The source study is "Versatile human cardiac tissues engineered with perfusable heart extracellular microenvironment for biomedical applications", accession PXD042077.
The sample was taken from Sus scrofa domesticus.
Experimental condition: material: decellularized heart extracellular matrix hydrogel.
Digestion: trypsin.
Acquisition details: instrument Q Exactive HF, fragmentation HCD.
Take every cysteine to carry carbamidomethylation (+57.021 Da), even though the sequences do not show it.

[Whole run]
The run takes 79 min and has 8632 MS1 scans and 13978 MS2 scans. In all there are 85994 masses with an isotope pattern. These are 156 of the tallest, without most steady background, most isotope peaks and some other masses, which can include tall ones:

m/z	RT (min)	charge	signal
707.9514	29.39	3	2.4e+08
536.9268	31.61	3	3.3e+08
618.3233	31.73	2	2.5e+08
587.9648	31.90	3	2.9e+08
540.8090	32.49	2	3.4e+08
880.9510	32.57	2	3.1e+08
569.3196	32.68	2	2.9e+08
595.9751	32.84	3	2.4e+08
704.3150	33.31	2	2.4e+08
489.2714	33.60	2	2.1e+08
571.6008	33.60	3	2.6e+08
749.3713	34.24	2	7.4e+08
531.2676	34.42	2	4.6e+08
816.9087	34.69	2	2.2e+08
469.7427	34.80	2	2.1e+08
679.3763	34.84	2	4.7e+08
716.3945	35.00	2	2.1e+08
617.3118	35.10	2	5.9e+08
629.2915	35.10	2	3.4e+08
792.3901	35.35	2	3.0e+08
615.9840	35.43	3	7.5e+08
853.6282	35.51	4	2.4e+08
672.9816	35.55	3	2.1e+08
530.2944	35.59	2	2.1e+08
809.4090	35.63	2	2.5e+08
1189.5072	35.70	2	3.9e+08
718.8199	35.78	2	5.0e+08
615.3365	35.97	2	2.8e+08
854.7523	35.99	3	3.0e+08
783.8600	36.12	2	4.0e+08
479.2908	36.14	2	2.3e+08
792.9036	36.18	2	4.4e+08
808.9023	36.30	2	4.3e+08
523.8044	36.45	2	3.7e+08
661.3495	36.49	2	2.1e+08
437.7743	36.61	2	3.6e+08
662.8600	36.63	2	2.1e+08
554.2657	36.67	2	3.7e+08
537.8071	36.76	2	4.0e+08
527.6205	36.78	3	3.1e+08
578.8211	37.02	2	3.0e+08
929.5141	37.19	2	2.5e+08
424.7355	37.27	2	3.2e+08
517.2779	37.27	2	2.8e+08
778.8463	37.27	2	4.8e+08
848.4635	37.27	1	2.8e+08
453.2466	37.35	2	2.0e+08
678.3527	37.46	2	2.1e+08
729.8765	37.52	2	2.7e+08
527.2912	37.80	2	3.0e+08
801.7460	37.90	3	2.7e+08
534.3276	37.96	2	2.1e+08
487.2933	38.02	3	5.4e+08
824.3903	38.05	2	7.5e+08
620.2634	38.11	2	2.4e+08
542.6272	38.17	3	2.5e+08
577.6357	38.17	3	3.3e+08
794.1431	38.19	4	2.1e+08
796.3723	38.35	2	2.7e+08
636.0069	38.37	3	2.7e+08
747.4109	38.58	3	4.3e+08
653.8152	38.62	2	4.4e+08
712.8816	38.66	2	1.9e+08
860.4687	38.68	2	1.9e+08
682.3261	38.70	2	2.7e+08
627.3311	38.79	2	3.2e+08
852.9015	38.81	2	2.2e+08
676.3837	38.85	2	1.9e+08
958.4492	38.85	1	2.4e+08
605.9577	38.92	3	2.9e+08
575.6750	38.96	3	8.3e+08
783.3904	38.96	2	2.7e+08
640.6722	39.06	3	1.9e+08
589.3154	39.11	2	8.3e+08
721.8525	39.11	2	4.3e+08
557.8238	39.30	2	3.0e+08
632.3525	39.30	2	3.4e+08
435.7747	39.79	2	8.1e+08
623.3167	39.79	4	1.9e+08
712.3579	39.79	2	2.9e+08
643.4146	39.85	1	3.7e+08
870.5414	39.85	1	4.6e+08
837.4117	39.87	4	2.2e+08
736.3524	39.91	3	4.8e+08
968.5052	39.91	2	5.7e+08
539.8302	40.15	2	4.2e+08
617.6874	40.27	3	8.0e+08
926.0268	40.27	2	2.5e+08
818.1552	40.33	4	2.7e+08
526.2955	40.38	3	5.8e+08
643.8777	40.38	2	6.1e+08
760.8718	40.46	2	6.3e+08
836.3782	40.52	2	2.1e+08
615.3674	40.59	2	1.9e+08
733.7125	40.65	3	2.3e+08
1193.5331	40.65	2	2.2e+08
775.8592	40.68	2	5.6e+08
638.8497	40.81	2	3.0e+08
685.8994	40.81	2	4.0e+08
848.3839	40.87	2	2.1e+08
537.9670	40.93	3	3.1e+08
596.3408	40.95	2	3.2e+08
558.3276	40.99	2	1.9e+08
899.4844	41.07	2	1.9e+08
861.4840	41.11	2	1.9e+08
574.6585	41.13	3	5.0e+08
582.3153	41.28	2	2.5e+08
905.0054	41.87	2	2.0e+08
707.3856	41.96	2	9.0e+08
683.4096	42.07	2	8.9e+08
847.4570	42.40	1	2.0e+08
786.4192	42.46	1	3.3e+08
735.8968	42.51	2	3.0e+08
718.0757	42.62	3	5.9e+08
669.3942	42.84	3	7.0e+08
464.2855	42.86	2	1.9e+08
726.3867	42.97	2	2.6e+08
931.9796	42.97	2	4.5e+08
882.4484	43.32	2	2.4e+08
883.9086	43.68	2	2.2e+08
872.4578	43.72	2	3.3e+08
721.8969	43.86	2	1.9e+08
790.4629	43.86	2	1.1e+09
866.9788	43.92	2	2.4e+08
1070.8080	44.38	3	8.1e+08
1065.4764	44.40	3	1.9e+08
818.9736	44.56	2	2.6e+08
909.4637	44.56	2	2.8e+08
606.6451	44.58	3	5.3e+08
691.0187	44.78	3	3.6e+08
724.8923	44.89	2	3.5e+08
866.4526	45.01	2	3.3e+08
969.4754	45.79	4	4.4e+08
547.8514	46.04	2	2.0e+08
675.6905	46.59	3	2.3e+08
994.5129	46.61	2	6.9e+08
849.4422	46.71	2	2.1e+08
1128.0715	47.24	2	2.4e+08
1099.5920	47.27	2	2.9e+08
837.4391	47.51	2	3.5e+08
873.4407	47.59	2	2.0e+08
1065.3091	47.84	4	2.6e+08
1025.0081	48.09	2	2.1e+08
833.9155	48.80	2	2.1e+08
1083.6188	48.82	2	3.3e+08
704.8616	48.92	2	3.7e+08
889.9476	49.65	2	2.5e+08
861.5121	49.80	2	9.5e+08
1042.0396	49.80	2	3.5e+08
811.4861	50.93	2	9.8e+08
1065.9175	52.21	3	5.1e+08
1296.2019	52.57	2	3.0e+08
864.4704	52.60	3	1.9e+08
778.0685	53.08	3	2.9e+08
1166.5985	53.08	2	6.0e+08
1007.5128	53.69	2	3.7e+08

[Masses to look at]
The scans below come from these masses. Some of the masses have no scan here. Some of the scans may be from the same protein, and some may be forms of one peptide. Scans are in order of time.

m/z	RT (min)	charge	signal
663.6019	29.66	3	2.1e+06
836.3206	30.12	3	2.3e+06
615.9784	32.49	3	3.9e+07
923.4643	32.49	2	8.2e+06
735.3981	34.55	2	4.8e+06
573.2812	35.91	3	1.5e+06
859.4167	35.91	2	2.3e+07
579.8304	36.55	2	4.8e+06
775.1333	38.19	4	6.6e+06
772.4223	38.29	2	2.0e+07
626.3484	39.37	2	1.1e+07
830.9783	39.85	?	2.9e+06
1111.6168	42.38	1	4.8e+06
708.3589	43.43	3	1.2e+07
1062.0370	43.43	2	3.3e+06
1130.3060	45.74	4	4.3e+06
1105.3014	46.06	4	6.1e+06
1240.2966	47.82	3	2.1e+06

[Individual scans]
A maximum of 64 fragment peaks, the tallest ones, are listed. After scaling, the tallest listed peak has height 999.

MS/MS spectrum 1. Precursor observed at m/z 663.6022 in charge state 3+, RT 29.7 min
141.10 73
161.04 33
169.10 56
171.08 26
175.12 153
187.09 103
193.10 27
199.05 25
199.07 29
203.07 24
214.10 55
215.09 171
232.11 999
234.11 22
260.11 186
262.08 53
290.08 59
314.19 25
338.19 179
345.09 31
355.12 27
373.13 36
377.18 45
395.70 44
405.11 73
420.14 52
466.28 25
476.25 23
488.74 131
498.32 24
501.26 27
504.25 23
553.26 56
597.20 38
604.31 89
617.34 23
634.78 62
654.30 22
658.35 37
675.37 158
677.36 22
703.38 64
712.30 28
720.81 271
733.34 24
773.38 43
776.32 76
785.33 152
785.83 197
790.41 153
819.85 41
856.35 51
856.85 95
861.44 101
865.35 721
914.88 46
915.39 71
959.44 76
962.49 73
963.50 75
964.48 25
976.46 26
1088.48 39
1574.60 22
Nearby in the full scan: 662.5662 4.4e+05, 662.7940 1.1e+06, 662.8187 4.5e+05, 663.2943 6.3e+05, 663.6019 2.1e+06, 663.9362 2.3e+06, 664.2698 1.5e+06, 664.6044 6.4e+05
Leading candidate: CVCEDGYEGEDCAIRR
Probability correct: 0.99
From: Tenascin XB (TNXB, K7GRK7)
Fragment ions: y1 (175.12), a2 (232.11), b2 (260.11), int(CE-CO) (262.08), int(CE) (290.08), y2-NH3 (314.19), y5 2+ (338.19), y6 2+ (395.70), int(CED) (405.11), b3 (420.14), y8 2+ (488.74), y4-NH3 (498.32), int(CAIR) (501.26), y9 2+ (553.26), y10 2+ (634.78), y11-H2O 2+ (654.30), y5-NH3 (658.35), y5 (675.37), y12-NH3 2+ (712.30), y12 2+ (720.81), y6-NH3 (773.38), y13-H2O 2+ (776.32), y13 2+ (785.33), y13 2+ iso1 (785.83), y14-H2O 2+ (856.35), y14-H2O 2+ iso1 (856.85), y14 2+ (865.35), y15 2+ (914.88), y15 2+ iso1 (915.39), y8-NH3 (959.44), y8 (976.46), y9-NH3 (1088.48)
Further peaks fit a co-eluting peptide: DSCTASVQVSDR (2+), giving b2 (203.07), y3 (377.18), y4 (476.25), y5 (604.31), y7 (790.41), y8 (861.44), y9 (962.49)

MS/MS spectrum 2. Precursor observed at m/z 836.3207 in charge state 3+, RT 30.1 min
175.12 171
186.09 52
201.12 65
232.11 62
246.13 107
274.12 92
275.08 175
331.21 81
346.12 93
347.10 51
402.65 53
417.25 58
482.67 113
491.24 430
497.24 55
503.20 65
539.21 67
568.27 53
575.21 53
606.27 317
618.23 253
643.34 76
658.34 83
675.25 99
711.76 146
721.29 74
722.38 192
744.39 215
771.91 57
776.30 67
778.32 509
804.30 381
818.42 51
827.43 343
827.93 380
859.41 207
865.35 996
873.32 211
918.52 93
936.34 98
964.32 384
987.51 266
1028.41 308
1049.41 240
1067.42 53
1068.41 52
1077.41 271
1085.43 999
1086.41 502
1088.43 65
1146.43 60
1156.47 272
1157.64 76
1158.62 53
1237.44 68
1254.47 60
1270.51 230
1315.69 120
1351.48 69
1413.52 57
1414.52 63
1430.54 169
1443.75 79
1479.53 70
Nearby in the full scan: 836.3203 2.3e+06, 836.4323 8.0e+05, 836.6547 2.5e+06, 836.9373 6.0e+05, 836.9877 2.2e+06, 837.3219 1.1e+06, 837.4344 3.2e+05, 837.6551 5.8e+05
Leading candidate: GRCEDGECICNAGYSGDDCGVR
Probability correct: 0.99
From: Tenascin XB (TNXB, K7GRK7)
Fragment ions: y1 (175.12), int(NA) (186.09), int(CI-CO) (246.13), int(CI) (274.12), int(CN) (275.08), y3 (331.21), int(CNA) (346.12), int(GEC) (347.10), b7 2+ (402.65), b8 2+ (482.67), y4 (491.24), b4 (503.20), b9 2+ (539.21), y5 (606.27), b5 (618.23), b6 (675.25), b12 2+ (711.76), y6 (721.29), a7 (776.30), y7 (778.32), b7 (804.30), y8 (865.35), b8 (964.32), y9 (1028.41), a9 (1049.41), y10-H2O (1067.42), y10-NH3 (1068.41), b9 (1077.41), y10 (1085.43), y11 (1156.47), b10 (1237.44), y12 (1270.51), b11 (1351.48), y13-NH3 (1413.52), y13-NH3 iso1 (1414.52), y13 (1430.54), b13 (1479.53)
Further peaks fit a co-eluting peptide: EVGAGTAVKDTPEIER (2+), giving y3 (417.25), y5 (643.34), y6 (744.39), y7 (859.41), y8 (987.51), y12 (1315.69), y14 (1443.75)

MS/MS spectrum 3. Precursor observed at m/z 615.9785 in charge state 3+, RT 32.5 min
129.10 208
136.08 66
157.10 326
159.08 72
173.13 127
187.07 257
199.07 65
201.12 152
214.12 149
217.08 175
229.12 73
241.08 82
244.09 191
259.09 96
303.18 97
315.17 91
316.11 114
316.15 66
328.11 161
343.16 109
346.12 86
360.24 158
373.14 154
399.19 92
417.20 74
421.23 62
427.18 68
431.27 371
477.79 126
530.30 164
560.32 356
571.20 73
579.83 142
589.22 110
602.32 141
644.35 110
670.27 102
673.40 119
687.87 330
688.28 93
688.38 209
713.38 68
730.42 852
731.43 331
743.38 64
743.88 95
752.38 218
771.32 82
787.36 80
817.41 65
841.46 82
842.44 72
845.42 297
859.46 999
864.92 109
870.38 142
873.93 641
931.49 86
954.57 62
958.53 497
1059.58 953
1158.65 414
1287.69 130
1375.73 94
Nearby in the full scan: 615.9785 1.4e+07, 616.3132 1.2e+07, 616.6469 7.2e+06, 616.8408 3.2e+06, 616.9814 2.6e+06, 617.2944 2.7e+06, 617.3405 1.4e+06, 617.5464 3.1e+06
Leading candidate: VGGEESEVTVEGLEAGRK
Probability correct: 0.99
From: Tenascin XB (TNXB, K7GRK7)
Fragment ions: a2 (129.10), b2 (157.10), int(GE-CO) (159.08), int(VT-CO) (173.13), int(GE) (187.07), int(ES-H2O) (199.07), int(VT) (201.12), b3 (214.12), int(ES) (217.08), int(EV) (229.12), int(EE-H2O) (241.08), int(GGE) (244.09), int(EE) (259.09), a4 (315.17), int(GEE) (316.11), int(SEV) (316.15), int(EES-H2O) (328.11), b4 (343.16), int(EES) (346.12), y3 (360.24), int(GGEE) (373.14), int(SEVT) (417.20), y8-H2O 2+ (421.23), y4 (431.27), y10 2+ (530.30), y5 (560.32), y11 2+ (579.83), y12 2+ (644.35), b7-H2O (670.27), y6 (673.40), y13 2+ (687.87), b7 (688.28), y7 (730.42), y14-H2O 2+ (743.38), y14-NH3 2+ (743.88), y14 2+ (752.38), y8-H2O (841.46), y8-NH3 (842.44), y16 2+ (845.42), y8 (859.46), y17-H2O 2+ (864.92), b9-H2O (870.38), y17 2+ (873.93), y9 (958.53), y10 (1059.58), y11 (1158.65), y12 (1287.69)

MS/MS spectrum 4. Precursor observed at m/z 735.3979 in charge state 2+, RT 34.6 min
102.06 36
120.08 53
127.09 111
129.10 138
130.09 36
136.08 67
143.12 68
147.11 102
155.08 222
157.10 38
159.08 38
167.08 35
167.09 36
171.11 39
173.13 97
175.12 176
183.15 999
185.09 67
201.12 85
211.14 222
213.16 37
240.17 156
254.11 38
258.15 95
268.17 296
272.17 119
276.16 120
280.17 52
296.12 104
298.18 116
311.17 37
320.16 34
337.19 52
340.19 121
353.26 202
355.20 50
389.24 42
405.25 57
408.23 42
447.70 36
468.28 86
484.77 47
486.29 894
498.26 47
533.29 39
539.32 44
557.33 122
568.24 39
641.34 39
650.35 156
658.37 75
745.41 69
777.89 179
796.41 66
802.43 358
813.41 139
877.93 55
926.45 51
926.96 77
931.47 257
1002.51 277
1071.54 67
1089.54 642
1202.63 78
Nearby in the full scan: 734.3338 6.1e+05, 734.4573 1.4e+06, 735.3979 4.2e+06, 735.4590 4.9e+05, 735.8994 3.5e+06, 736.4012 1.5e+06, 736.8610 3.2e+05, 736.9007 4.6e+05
Leading candidate: LGPISAEGSTAPLEK
Probability correct: 0.99
From: Tenascin XB (TNXB, K7GRK7)
Fragment ions: immonium E (102.06), int(GP-CO) (127.09), y1-H2O (129.10), y1-NH3 (130.09), a2 (143.12), y1 (147.11), int(GP) (155.08), int(SA) (159.08), b2 (171.11), int(IS-CO) (173.13), int(PI-CO) (183.15), int(IS) (201.12), int(PI) (211.14), a3 (240.17), y2-H2O (258.15), b3 (268.17), y2 (276.16), int(PIS-H2O) (280.17), int(PIS) (298.18), int(PLE) (340.19), int(GPIS) (355.20), y3 (389.24), b5 (468.28), y4 (486.29), int(PISAE) (498.26), b6 (539.32), y5 (557.33), y13-H2O 2+ (641.34), y13 2+ (650.35), y6 (658.37), y7 (745.41), y8 (802.43), y9 (931.47), y10 (1002.51), y11-H2O (1071.54), y11 (1089.54), y12 (1202.63)

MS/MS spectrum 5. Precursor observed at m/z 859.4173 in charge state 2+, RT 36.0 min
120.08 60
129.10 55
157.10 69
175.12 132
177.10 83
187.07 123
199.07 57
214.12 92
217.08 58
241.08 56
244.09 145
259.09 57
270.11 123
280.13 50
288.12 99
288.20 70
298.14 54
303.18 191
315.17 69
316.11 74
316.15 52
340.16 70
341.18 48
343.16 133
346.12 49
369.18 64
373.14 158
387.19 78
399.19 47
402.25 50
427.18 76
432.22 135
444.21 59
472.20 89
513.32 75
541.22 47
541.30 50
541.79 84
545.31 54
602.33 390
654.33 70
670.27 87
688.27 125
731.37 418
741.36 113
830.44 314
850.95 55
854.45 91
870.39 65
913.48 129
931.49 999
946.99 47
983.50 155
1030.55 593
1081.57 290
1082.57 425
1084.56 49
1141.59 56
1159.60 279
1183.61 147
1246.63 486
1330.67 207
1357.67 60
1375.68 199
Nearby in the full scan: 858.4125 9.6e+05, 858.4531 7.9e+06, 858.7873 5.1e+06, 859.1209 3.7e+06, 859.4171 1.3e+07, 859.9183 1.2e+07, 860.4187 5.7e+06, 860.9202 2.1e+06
Against scan 3, the neutral mass is about 128.09 Da lighter. Recurring here: that scan's b2, b3, b4 and b7. Shifted by that mass: that scan's y4 to 303.18 (y3 here), y5 to 432.22 (y4 here), y6 to 545.31 (y5 here), y7 to 602.33 (y6 here), y8 to 731.37 (y7 here).
Leading candidate: VGGEESEVTVEGLEAGR
Probability correct: 0.99
From: Tenascin XB (TNXB, K7GRK7)
Fragment ions: a2 (129.10), b2 (157.10), y1 (175.12), int(GE) (187.07), b3 (214.12), int(EE-H2O) (241.08), int(GGE) (244.09), int(EE) (259.09), int(SEV-H2O) (298.14), y3 (303.18), a4 (315.17), int(GEE) (316.11), int(SEV) (316.15), b4 (343.16), int(EES) (346.12), int(GGEE) (373.14), y4 (432.22), a5 (444.21), b5 (472.20), b6-H2O (541.22), y5 (545.31), y6 (602.33), b7-H2O (670.27), b7 (688.27), y7 (731.37), y8 (830.44), b9-H2O (870.39), y9-H2O (913.48), y9 (931.49), y10 (1030.55), y11-H2O (1141.59), y11 (1159.60), y12 (1246.63), y13-H2O (1357.67), y13 (1375.68)
Further peaks fit a co-eluting peptide: ESAVFTVELSHDNIR (2+), giving b2 (217.08), b3 (288.12), y2 (288.20), b4 (387.19), y3 (402.25), y5 (654.33), y6 (741.36), y7 (854.45), y8 (983.50), y10 (1183.61), y11 (1330.67)

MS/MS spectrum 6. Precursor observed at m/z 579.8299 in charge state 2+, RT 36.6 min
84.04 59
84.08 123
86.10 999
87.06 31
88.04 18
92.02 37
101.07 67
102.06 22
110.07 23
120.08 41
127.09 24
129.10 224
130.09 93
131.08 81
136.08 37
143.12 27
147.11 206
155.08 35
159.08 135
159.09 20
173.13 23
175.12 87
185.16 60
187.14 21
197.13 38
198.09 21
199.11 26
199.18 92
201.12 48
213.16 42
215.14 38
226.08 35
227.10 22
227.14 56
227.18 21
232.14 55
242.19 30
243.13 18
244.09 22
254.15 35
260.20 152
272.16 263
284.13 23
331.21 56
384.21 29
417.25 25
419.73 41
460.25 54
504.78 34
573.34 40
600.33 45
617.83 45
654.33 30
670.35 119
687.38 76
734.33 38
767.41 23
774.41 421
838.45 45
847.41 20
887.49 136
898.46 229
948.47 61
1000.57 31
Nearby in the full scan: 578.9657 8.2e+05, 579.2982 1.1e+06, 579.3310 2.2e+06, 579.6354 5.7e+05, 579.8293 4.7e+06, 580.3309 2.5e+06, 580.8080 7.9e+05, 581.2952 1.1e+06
Leading candidate: SALISNLEVGR
Probability correct: 0.99
From: Tenascin XB (TNXB, K7GRK7)
Fragment ions: immonium E-H2O (84.04), immonium L/I (86.10), immonium N (87.06), immonium E (102.06), a2 (131.08), b2 (159.08), int(IS-CO) (173.13), y1 (175.12), int(LI-CO) (199.18), int(IS) (201.12), int(LE-CO) (215.14), int(LI) (227.18), y2 (232.14), int(LE) (243.13), b3-H2O (254.15), b3 (272.16), y3 (331.21), y4 (460.25), y5 (573.34), y6-NH3 (670.35), y6 (687.38), y7 (774.41), y8 (887.49), y9 (1000.57)

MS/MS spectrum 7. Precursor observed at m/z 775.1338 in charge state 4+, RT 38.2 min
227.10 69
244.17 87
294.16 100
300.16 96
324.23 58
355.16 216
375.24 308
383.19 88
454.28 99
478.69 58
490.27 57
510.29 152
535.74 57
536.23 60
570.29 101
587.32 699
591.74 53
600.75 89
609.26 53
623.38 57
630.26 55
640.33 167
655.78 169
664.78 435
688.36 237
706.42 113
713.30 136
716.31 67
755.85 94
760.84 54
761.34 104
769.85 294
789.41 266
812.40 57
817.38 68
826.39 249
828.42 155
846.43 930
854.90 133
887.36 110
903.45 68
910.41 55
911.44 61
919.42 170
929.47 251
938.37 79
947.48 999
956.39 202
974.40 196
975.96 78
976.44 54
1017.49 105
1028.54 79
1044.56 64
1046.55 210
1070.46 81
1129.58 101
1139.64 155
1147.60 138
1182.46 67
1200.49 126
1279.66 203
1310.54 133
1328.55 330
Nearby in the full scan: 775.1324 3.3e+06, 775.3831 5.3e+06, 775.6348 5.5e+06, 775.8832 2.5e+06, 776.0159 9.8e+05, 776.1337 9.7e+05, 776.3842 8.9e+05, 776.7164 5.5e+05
Leading candidate: EEPHHQESPEQPLLGELTVTGTTPDSLR
Probability correct: 0.99
From: Tenascin XB (TNXB, K7GRK7)
Fragment ions: int(EP) (227.10), y5 2+ (294.16), int(LGE) (300.16), int(PLL) (324.23), int(PEQ) (355.16), y3 (375.24), b8-H2O 2+ (478.69), y4 (490.27), int(PLLGE) (510.29), b9 2+ (536.23), y5-NH3 (570.29), y5 (587.32), b10-H2O 2+ (591.74), b10 2+ (600.75), int(PLLGEL) (623.38), b5 (630.26), b11-H2O 2+ (655.78), b11 2+ (664.78), y6 (688.36), b12 2+ (713.30), int(PHHQES) (716.31), b13-H2O 2+ (760.84), b13-NH3 2+ (761.34), b13 2+ (769.85), y7 (789.41), b14-H2O 2+ (817.38), b14 2+ (826.39), y8-H2O (828.42), y8 (846.43), b15 2+ (854.90), b7 (887.36), b16-H2O 2+ (910.41), b16 2+ (919.42), y9-H2O (929.47), y9 (947.48), b8-H2O (956.39), b8 (974.40), b17 2+ (975.96), b18-H2O 2+ (1017.49), y10-H2O (1028.54), y10 (1046.55), y11-H2O (1129.58), y11 (1147.60), b10 (1200.49), b11-H2O (1310.54), b11 (1328.55)

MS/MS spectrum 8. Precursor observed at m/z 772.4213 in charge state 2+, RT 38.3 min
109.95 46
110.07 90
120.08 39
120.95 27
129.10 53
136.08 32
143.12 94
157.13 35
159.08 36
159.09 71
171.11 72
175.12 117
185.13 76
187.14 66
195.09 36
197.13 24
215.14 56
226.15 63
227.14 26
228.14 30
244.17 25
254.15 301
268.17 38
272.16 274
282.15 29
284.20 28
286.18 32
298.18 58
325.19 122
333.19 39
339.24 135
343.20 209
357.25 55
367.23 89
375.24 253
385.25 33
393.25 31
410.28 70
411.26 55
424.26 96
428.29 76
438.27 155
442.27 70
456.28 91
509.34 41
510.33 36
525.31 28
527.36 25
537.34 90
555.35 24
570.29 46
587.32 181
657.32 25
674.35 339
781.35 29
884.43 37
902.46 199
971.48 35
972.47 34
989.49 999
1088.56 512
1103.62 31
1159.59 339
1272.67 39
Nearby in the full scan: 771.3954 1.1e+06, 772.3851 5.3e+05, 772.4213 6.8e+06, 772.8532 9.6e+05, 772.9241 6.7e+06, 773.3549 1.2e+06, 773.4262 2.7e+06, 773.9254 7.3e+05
Leading candidate: LGTLAVSEVSPDSLR
Probability correct: 0.99
From: Tenascin XB (TNXB, K7GRK7)
Fragment ions: a2 (143.12), int(LA-CO) (157.13), int(GT) (159.08), b2 (171.11), y1 (175.12), int(LA) (185.13), int(TL-CO) (187.14), int(TL-H2O) (197.13), int(TL) (215.14), a3 (244.17), b3-H2O (254.15), int(TLA-H2O) (268.17), b3 (272.16), int(LAV) (284.20), int(TLA) (286.18), int(GTLA) (343.20), a4 (357.25), b4-H2O (367.23), y3 (375.24), b4 (385.25), a5 (428.29), b5-H2O (438.27), b5 (456.28), a6 (527.36), b6-H2O (537.34), b6 (555.35), y5-NH3 (570.29), y5 (587.32), y6-NH3 (657.32), y6 (674.35), y8 (902.46), y9-H2O (971.48), y9-NH3 (972.47), y9 (989.49), y10 (1088.56), y11 (1159.59)

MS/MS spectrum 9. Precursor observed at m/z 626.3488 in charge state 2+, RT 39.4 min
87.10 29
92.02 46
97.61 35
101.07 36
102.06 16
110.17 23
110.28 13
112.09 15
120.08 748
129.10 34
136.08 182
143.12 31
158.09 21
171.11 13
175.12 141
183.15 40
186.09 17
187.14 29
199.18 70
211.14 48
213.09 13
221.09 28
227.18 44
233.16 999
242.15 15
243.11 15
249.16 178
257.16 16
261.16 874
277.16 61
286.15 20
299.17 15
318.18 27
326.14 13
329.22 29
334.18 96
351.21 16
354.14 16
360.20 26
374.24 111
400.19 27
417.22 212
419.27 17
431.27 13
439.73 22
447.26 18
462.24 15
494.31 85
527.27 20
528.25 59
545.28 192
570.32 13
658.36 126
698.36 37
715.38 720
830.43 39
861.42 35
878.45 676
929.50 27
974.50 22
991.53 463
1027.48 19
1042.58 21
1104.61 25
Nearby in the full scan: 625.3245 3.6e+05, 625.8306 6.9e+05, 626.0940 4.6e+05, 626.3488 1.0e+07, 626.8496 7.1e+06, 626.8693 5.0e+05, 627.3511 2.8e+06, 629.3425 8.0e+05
Leading candidate: FLLYGLQGGQR
Probability correct: 0.99
From: Tenascin XB (TNXB, K7GRK7)
Fragment ions: immonium Q (101.07), immonium R-NH3 (112.09), immonium F (120.08), immonium Y (136.08), int(GL-CO) (143.12), y1-NH3 (158.09), int(GL) (171.11), y1 (175.12), int(QG) (186.09), int(LL-CO) (199.18), int(YG) (221.09), int(LL) (227.18), a2 (233.16), int(LQ) (242.15), int(QGG) (243.11), int(LY-CO) (249.16), b2 (261.16), int(LY) (277.16), y2-NH3 (286.15), int(GLQ) (299.17), int(LYG) (334.18), y3 (360.20), b3 (374.24), y4-NH3 (400.19), y4 (417.22), y8 2+ (439.73), int(LLYG) (447.26), int(YGLQ) (462.24), y5-NH3 (528.25), y5 (545.28), y6 (658.36), y7-NH3 (698.36), y7 (715.38), y8-NH3 (861.42), y8 (878.45), y9-NH3 (974.50), y9 (991.53), y10 (1104.61)

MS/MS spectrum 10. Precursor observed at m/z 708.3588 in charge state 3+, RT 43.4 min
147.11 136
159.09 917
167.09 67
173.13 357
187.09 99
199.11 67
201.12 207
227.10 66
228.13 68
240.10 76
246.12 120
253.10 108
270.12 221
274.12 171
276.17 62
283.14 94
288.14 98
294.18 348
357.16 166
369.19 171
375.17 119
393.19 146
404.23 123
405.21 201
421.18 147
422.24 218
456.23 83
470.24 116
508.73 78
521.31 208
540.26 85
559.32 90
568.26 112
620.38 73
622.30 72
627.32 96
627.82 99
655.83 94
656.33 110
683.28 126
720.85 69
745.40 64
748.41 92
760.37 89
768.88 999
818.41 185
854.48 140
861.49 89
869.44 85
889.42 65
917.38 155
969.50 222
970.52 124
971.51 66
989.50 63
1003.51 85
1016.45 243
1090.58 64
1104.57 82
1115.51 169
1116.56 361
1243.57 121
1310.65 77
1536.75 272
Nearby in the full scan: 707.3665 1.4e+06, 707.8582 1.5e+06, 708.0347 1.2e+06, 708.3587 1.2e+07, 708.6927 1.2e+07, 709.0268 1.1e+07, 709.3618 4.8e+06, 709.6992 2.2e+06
Leading candidate: LSWTVPEGHFDSFVVQFK
Probability correct: 0.99
From: Tenascin XB (TNXB, K7GRK7)
Fragment ions: y1 (147.11), immonium W (159.09), a2 (173.13), int(PE-CO) (199.11), b2 (201.12), int(PE) (227.10), int(VQ) (228.13), int(SW-CO) (246.12), int(WT-H2O) (270.12), int(SW) (274.12), y2-H2O (276.17), int(WT) (288.14), y2 (294.18), int(SWT-H2O) (357.16), b3-H2O (369.19), int(SWT) (375.17), y3-H2O (404.23), y3-NH3 (405.21), int(PEGH) (421.18), y3 (422.24), b4-H2O (470.24), y4 (521.31), y5 (620.38), y10 2+ (627.32), y11 2+ (655.83), y11 2+ iso1 (656.33), int(PEGHFD) (683.28), y13-NH3 2+ (760.37), y13 2+ (768.88), y14 2+ (818.41), y7 (854.48), y8 (969.50), b9-H2O (989.50), y11 (1310.65), y13 (1536.75)

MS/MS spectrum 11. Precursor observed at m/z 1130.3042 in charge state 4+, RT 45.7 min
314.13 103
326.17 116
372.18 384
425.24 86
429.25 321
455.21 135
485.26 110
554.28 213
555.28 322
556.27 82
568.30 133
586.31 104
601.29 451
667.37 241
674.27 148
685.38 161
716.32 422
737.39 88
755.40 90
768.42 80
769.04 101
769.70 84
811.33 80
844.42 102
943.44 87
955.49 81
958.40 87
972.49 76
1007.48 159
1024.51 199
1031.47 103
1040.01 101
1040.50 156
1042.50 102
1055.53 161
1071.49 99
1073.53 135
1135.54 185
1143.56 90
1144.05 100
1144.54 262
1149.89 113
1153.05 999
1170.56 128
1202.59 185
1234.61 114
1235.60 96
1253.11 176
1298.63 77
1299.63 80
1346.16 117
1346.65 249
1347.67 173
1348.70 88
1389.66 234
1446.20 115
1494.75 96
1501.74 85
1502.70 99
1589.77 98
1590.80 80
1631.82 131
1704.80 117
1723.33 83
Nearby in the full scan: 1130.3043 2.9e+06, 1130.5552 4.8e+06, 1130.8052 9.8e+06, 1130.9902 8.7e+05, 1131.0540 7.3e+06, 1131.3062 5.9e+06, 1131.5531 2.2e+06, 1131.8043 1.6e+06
Leading candidate: LEELTVTDATPESLQLSWTVPEGQFDHFLVQYKN(+0.98)GDGQPK
Probability correct: 0.99
From: Tenascin XB (TNXB, K7GRK7)
Fragment ions: int(PES) (314.13), int(VPE) (326.17), b3 (372.18), y4 (429.25), b4 (485.26), int(PESLQ) (555.28), b5-H2O (568.30), b5 (586.31), y6 (601.29), b6-H2O (667.37), int(PEGQFD) (674.27), b6 (685.38), y7 (716.32), b7-H2O (768.42), y20 3+ (769.04), y8 (844.42), b9 (972.49), y9 (1007.48), y18-NH3 2+ (1031.47), y18 2+ (1040.01), b10-H2O (1055.53), b10 (1073.53), y10 (1135.54), y20-H2O 2+ (1144.05), y20-NH3 2+ (1144.54), y20 2+ (1153.05), y21 2+ (1202.59), y11 (1234.61), y22 2+ (1253.11), b12 (1299.63), y23 2+ (1346.16), y23 2+ iso1 (1346.65), y24 2+ (1389.66), y25 2+ (1446.20), y13 (1494.75), y26-NH3 2+ (1501.74), y14 (1631.82), y30 2+ (1723.33)

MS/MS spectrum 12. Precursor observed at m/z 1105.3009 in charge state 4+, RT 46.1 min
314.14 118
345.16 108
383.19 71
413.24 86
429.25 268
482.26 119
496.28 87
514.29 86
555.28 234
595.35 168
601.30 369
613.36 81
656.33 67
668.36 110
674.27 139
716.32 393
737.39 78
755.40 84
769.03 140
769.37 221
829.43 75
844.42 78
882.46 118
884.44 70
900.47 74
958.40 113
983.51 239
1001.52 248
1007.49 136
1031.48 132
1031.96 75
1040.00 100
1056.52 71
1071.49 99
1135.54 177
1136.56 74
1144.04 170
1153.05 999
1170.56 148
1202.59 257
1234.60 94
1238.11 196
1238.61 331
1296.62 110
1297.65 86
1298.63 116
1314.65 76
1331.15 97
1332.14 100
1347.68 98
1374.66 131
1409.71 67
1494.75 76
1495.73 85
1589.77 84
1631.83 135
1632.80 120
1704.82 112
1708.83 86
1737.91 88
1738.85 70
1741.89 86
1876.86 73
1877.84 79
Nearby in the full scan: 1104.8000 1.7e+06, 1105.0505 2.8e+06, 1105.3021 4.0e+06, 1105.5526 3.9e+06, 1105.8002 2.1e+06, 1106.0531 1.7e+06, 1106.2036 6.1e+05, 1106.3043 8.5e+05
Leading candidate: LGELTVTDATPESLQLSWAVPEGQFDHFLVQYKN(+0.98)GDGQPK at M+2
Probability correct: 0.90
From: Tenascin XB (TNXB, K7GRK7)
Fragment ions: int(PES) (314.14), int(SWA) (345.16), int(VPEG) (383.19), b4 (413.24), y4 (429.25), b5-H2O (496.28), b5 (514.29), int(PESLQ) (555.28), b6-H2O (595.35), y6 (601.30), b6 (613.36), int(PESLQL) (668.36), y7 (716.32), y20 3+ (769.03), y20 3+ iso1 (769.37), b8 (829.43), y8 (844.42), b9-H2O (882.46), b9 (900.47), b10-H2O (983.51), b10 (1001.52), y9 (1007.49), y18-NH3 2+ (1031.48), y18 2+ (1040.00), y10 (1135.54), y20-H2O 2+ (1144.04), y20 2+ (1153.05), y21 2+ (1202.59), y11 (1234.60), y22 2+ (1238.11), y22 2+ iso1 (1238.61), b13-H2O (1296.62), b13 (1314.65), y23 2+ (1331.15), y12 (1347.68), y24 2+ (1374.66), b14-H2O (1409.71), y13 (1494.75), y14 (1631.83), b30-NH3 2+ (1632.80), b17-H2O (1737.91), b17-NH3 (1738.85), y16-NH3 (1876.86)

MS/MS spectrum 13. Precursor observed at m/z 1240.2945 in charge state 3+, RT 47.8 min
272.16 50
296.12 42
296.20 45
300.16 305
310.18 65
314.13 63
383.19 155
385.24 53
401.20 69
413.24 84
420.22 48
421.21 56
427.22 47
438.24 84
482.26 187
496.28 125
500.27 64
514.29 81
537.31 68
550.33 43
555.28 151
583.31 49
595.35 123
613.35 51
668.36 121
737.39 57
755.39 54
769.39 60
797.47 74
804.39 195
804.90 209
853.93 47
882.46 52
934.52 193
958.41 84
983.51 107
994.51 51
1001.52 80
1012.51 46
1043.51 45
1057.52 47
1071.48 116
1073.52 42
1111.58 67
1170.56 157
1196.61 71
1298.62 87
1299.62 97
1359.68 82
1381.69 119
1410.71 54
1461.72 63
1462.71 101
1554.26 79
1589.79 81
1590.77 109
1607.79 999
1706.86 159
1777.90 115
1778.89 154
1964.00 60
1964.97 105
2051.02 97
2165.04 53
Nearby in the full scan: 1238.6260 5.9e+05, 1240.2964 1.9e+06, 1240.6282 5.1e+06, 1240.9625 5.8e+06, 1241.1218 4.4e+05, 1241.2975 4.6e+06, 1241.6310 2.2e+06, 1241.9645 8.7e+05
Leading candidate: LGELTVTDATPESLQLSWAVPEGQFDHFLVQYK
Probability correct: 0.99
From: Tenascin XB (TNXB, K7GRK7)
Fragment ions: a3 (272.16), int(PES-H2O) (296.12), b3 (300.16), y2 (310.18), int(PES) (314.13), int(VPEG) (383.19), a4 (385.24), int(GELT) (401.20), b4 (413.24), y3-H2O (420.22), y3-NH3 (421.21), int(PESL) (427.22), y3 (438.24), b5-H2O (496.28), b5 (514.29), y4 (537.31), int(PESLQ) (555.28), b6-H2O (595.35), b6 (613.35), int(PESLQL) (668.36), y13 2+ (804.39), y13 2+ iso1 (804.90), y14 2+ (853.93), b9-H2O (882.46), y7 (934.52), b10-H2O (983.51), b10 (1001.52), y9 (1196.61), y23 2+ (1359.68), y11 (1381.69), b27 2+ (1461.72), y13-H2O (1589.79), y13-NH3 (1590.77), y13 (1607.79), y14 (1706.86), y15 (1777.90), y15 iso1 (1778.89), y16 (1964.00), y17 (2051.02)

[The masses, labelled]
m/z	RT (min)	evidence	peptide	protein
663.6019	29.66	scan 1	CVCEDGYEGEDCAIRR	TNXB
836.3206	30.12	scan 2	GRCEDGECICNAGYSGDDCGVR	TNXB
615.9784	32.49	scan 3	VGGEESEVTVEGLEAGRK	TNXB
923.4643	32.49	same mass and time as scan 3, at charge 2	VGGEESEVTVEGLEAGRK	TNXB
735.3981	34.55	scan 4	LGPISAEGSTAPLEK	TNXB
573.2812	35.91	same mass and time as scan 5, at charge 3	VGGEESEVTVEGLEAGR	TNXB
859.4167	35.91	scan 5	VGGEESEVTVEGLEAGR	TNXB
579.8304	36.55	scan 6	SALISNLEVGR	TNXB
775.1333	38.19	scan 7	EEPHHQESPEQPLLGELTVTGTTPDSLR	TNXB
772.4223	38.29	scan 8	LGTLAVSEVSPDSLR	TNXB
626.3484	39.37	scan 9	FLLYGLQGGQR	TNXB
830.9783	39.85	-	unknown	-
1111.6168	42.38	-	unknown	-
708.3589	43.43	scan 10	LSWTVPEGHFDSFVVQFK	TNXB
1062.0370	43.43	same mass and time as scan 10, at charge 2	LSWTVPEGHFDSFVVQFK	TNXB
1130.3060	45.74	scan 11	LEELTVTDATPESLQLSWTVPEGQFDHFLVQYKN(+0.98)GDGQPK	TNXB
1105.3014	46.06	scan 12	LGELTVTDATPESLQLSWAVPEGQFDHFLVQYKN(+0.98)GDGQPK at M+2	TNXB
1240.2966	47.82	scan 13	LGELTVTDATPESLQLSWAVPEGQFDHFLVQYK	TNXB

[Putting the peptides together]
- Scans 1, 2, 3, 4, 5, 6, 7, 8, 9, 10, 11, 12 and 13: 13 peptides of Tenascin XB (TNXB, K7GRK7). These scans cover residues 374-395, 567-582, 1106-1116, 1243-1270, 1692-1709, 1992-2031, 2144-2161, 2200-2239, 3462-3476, 3547-3557 and 3592-3606 of its 4277 residues.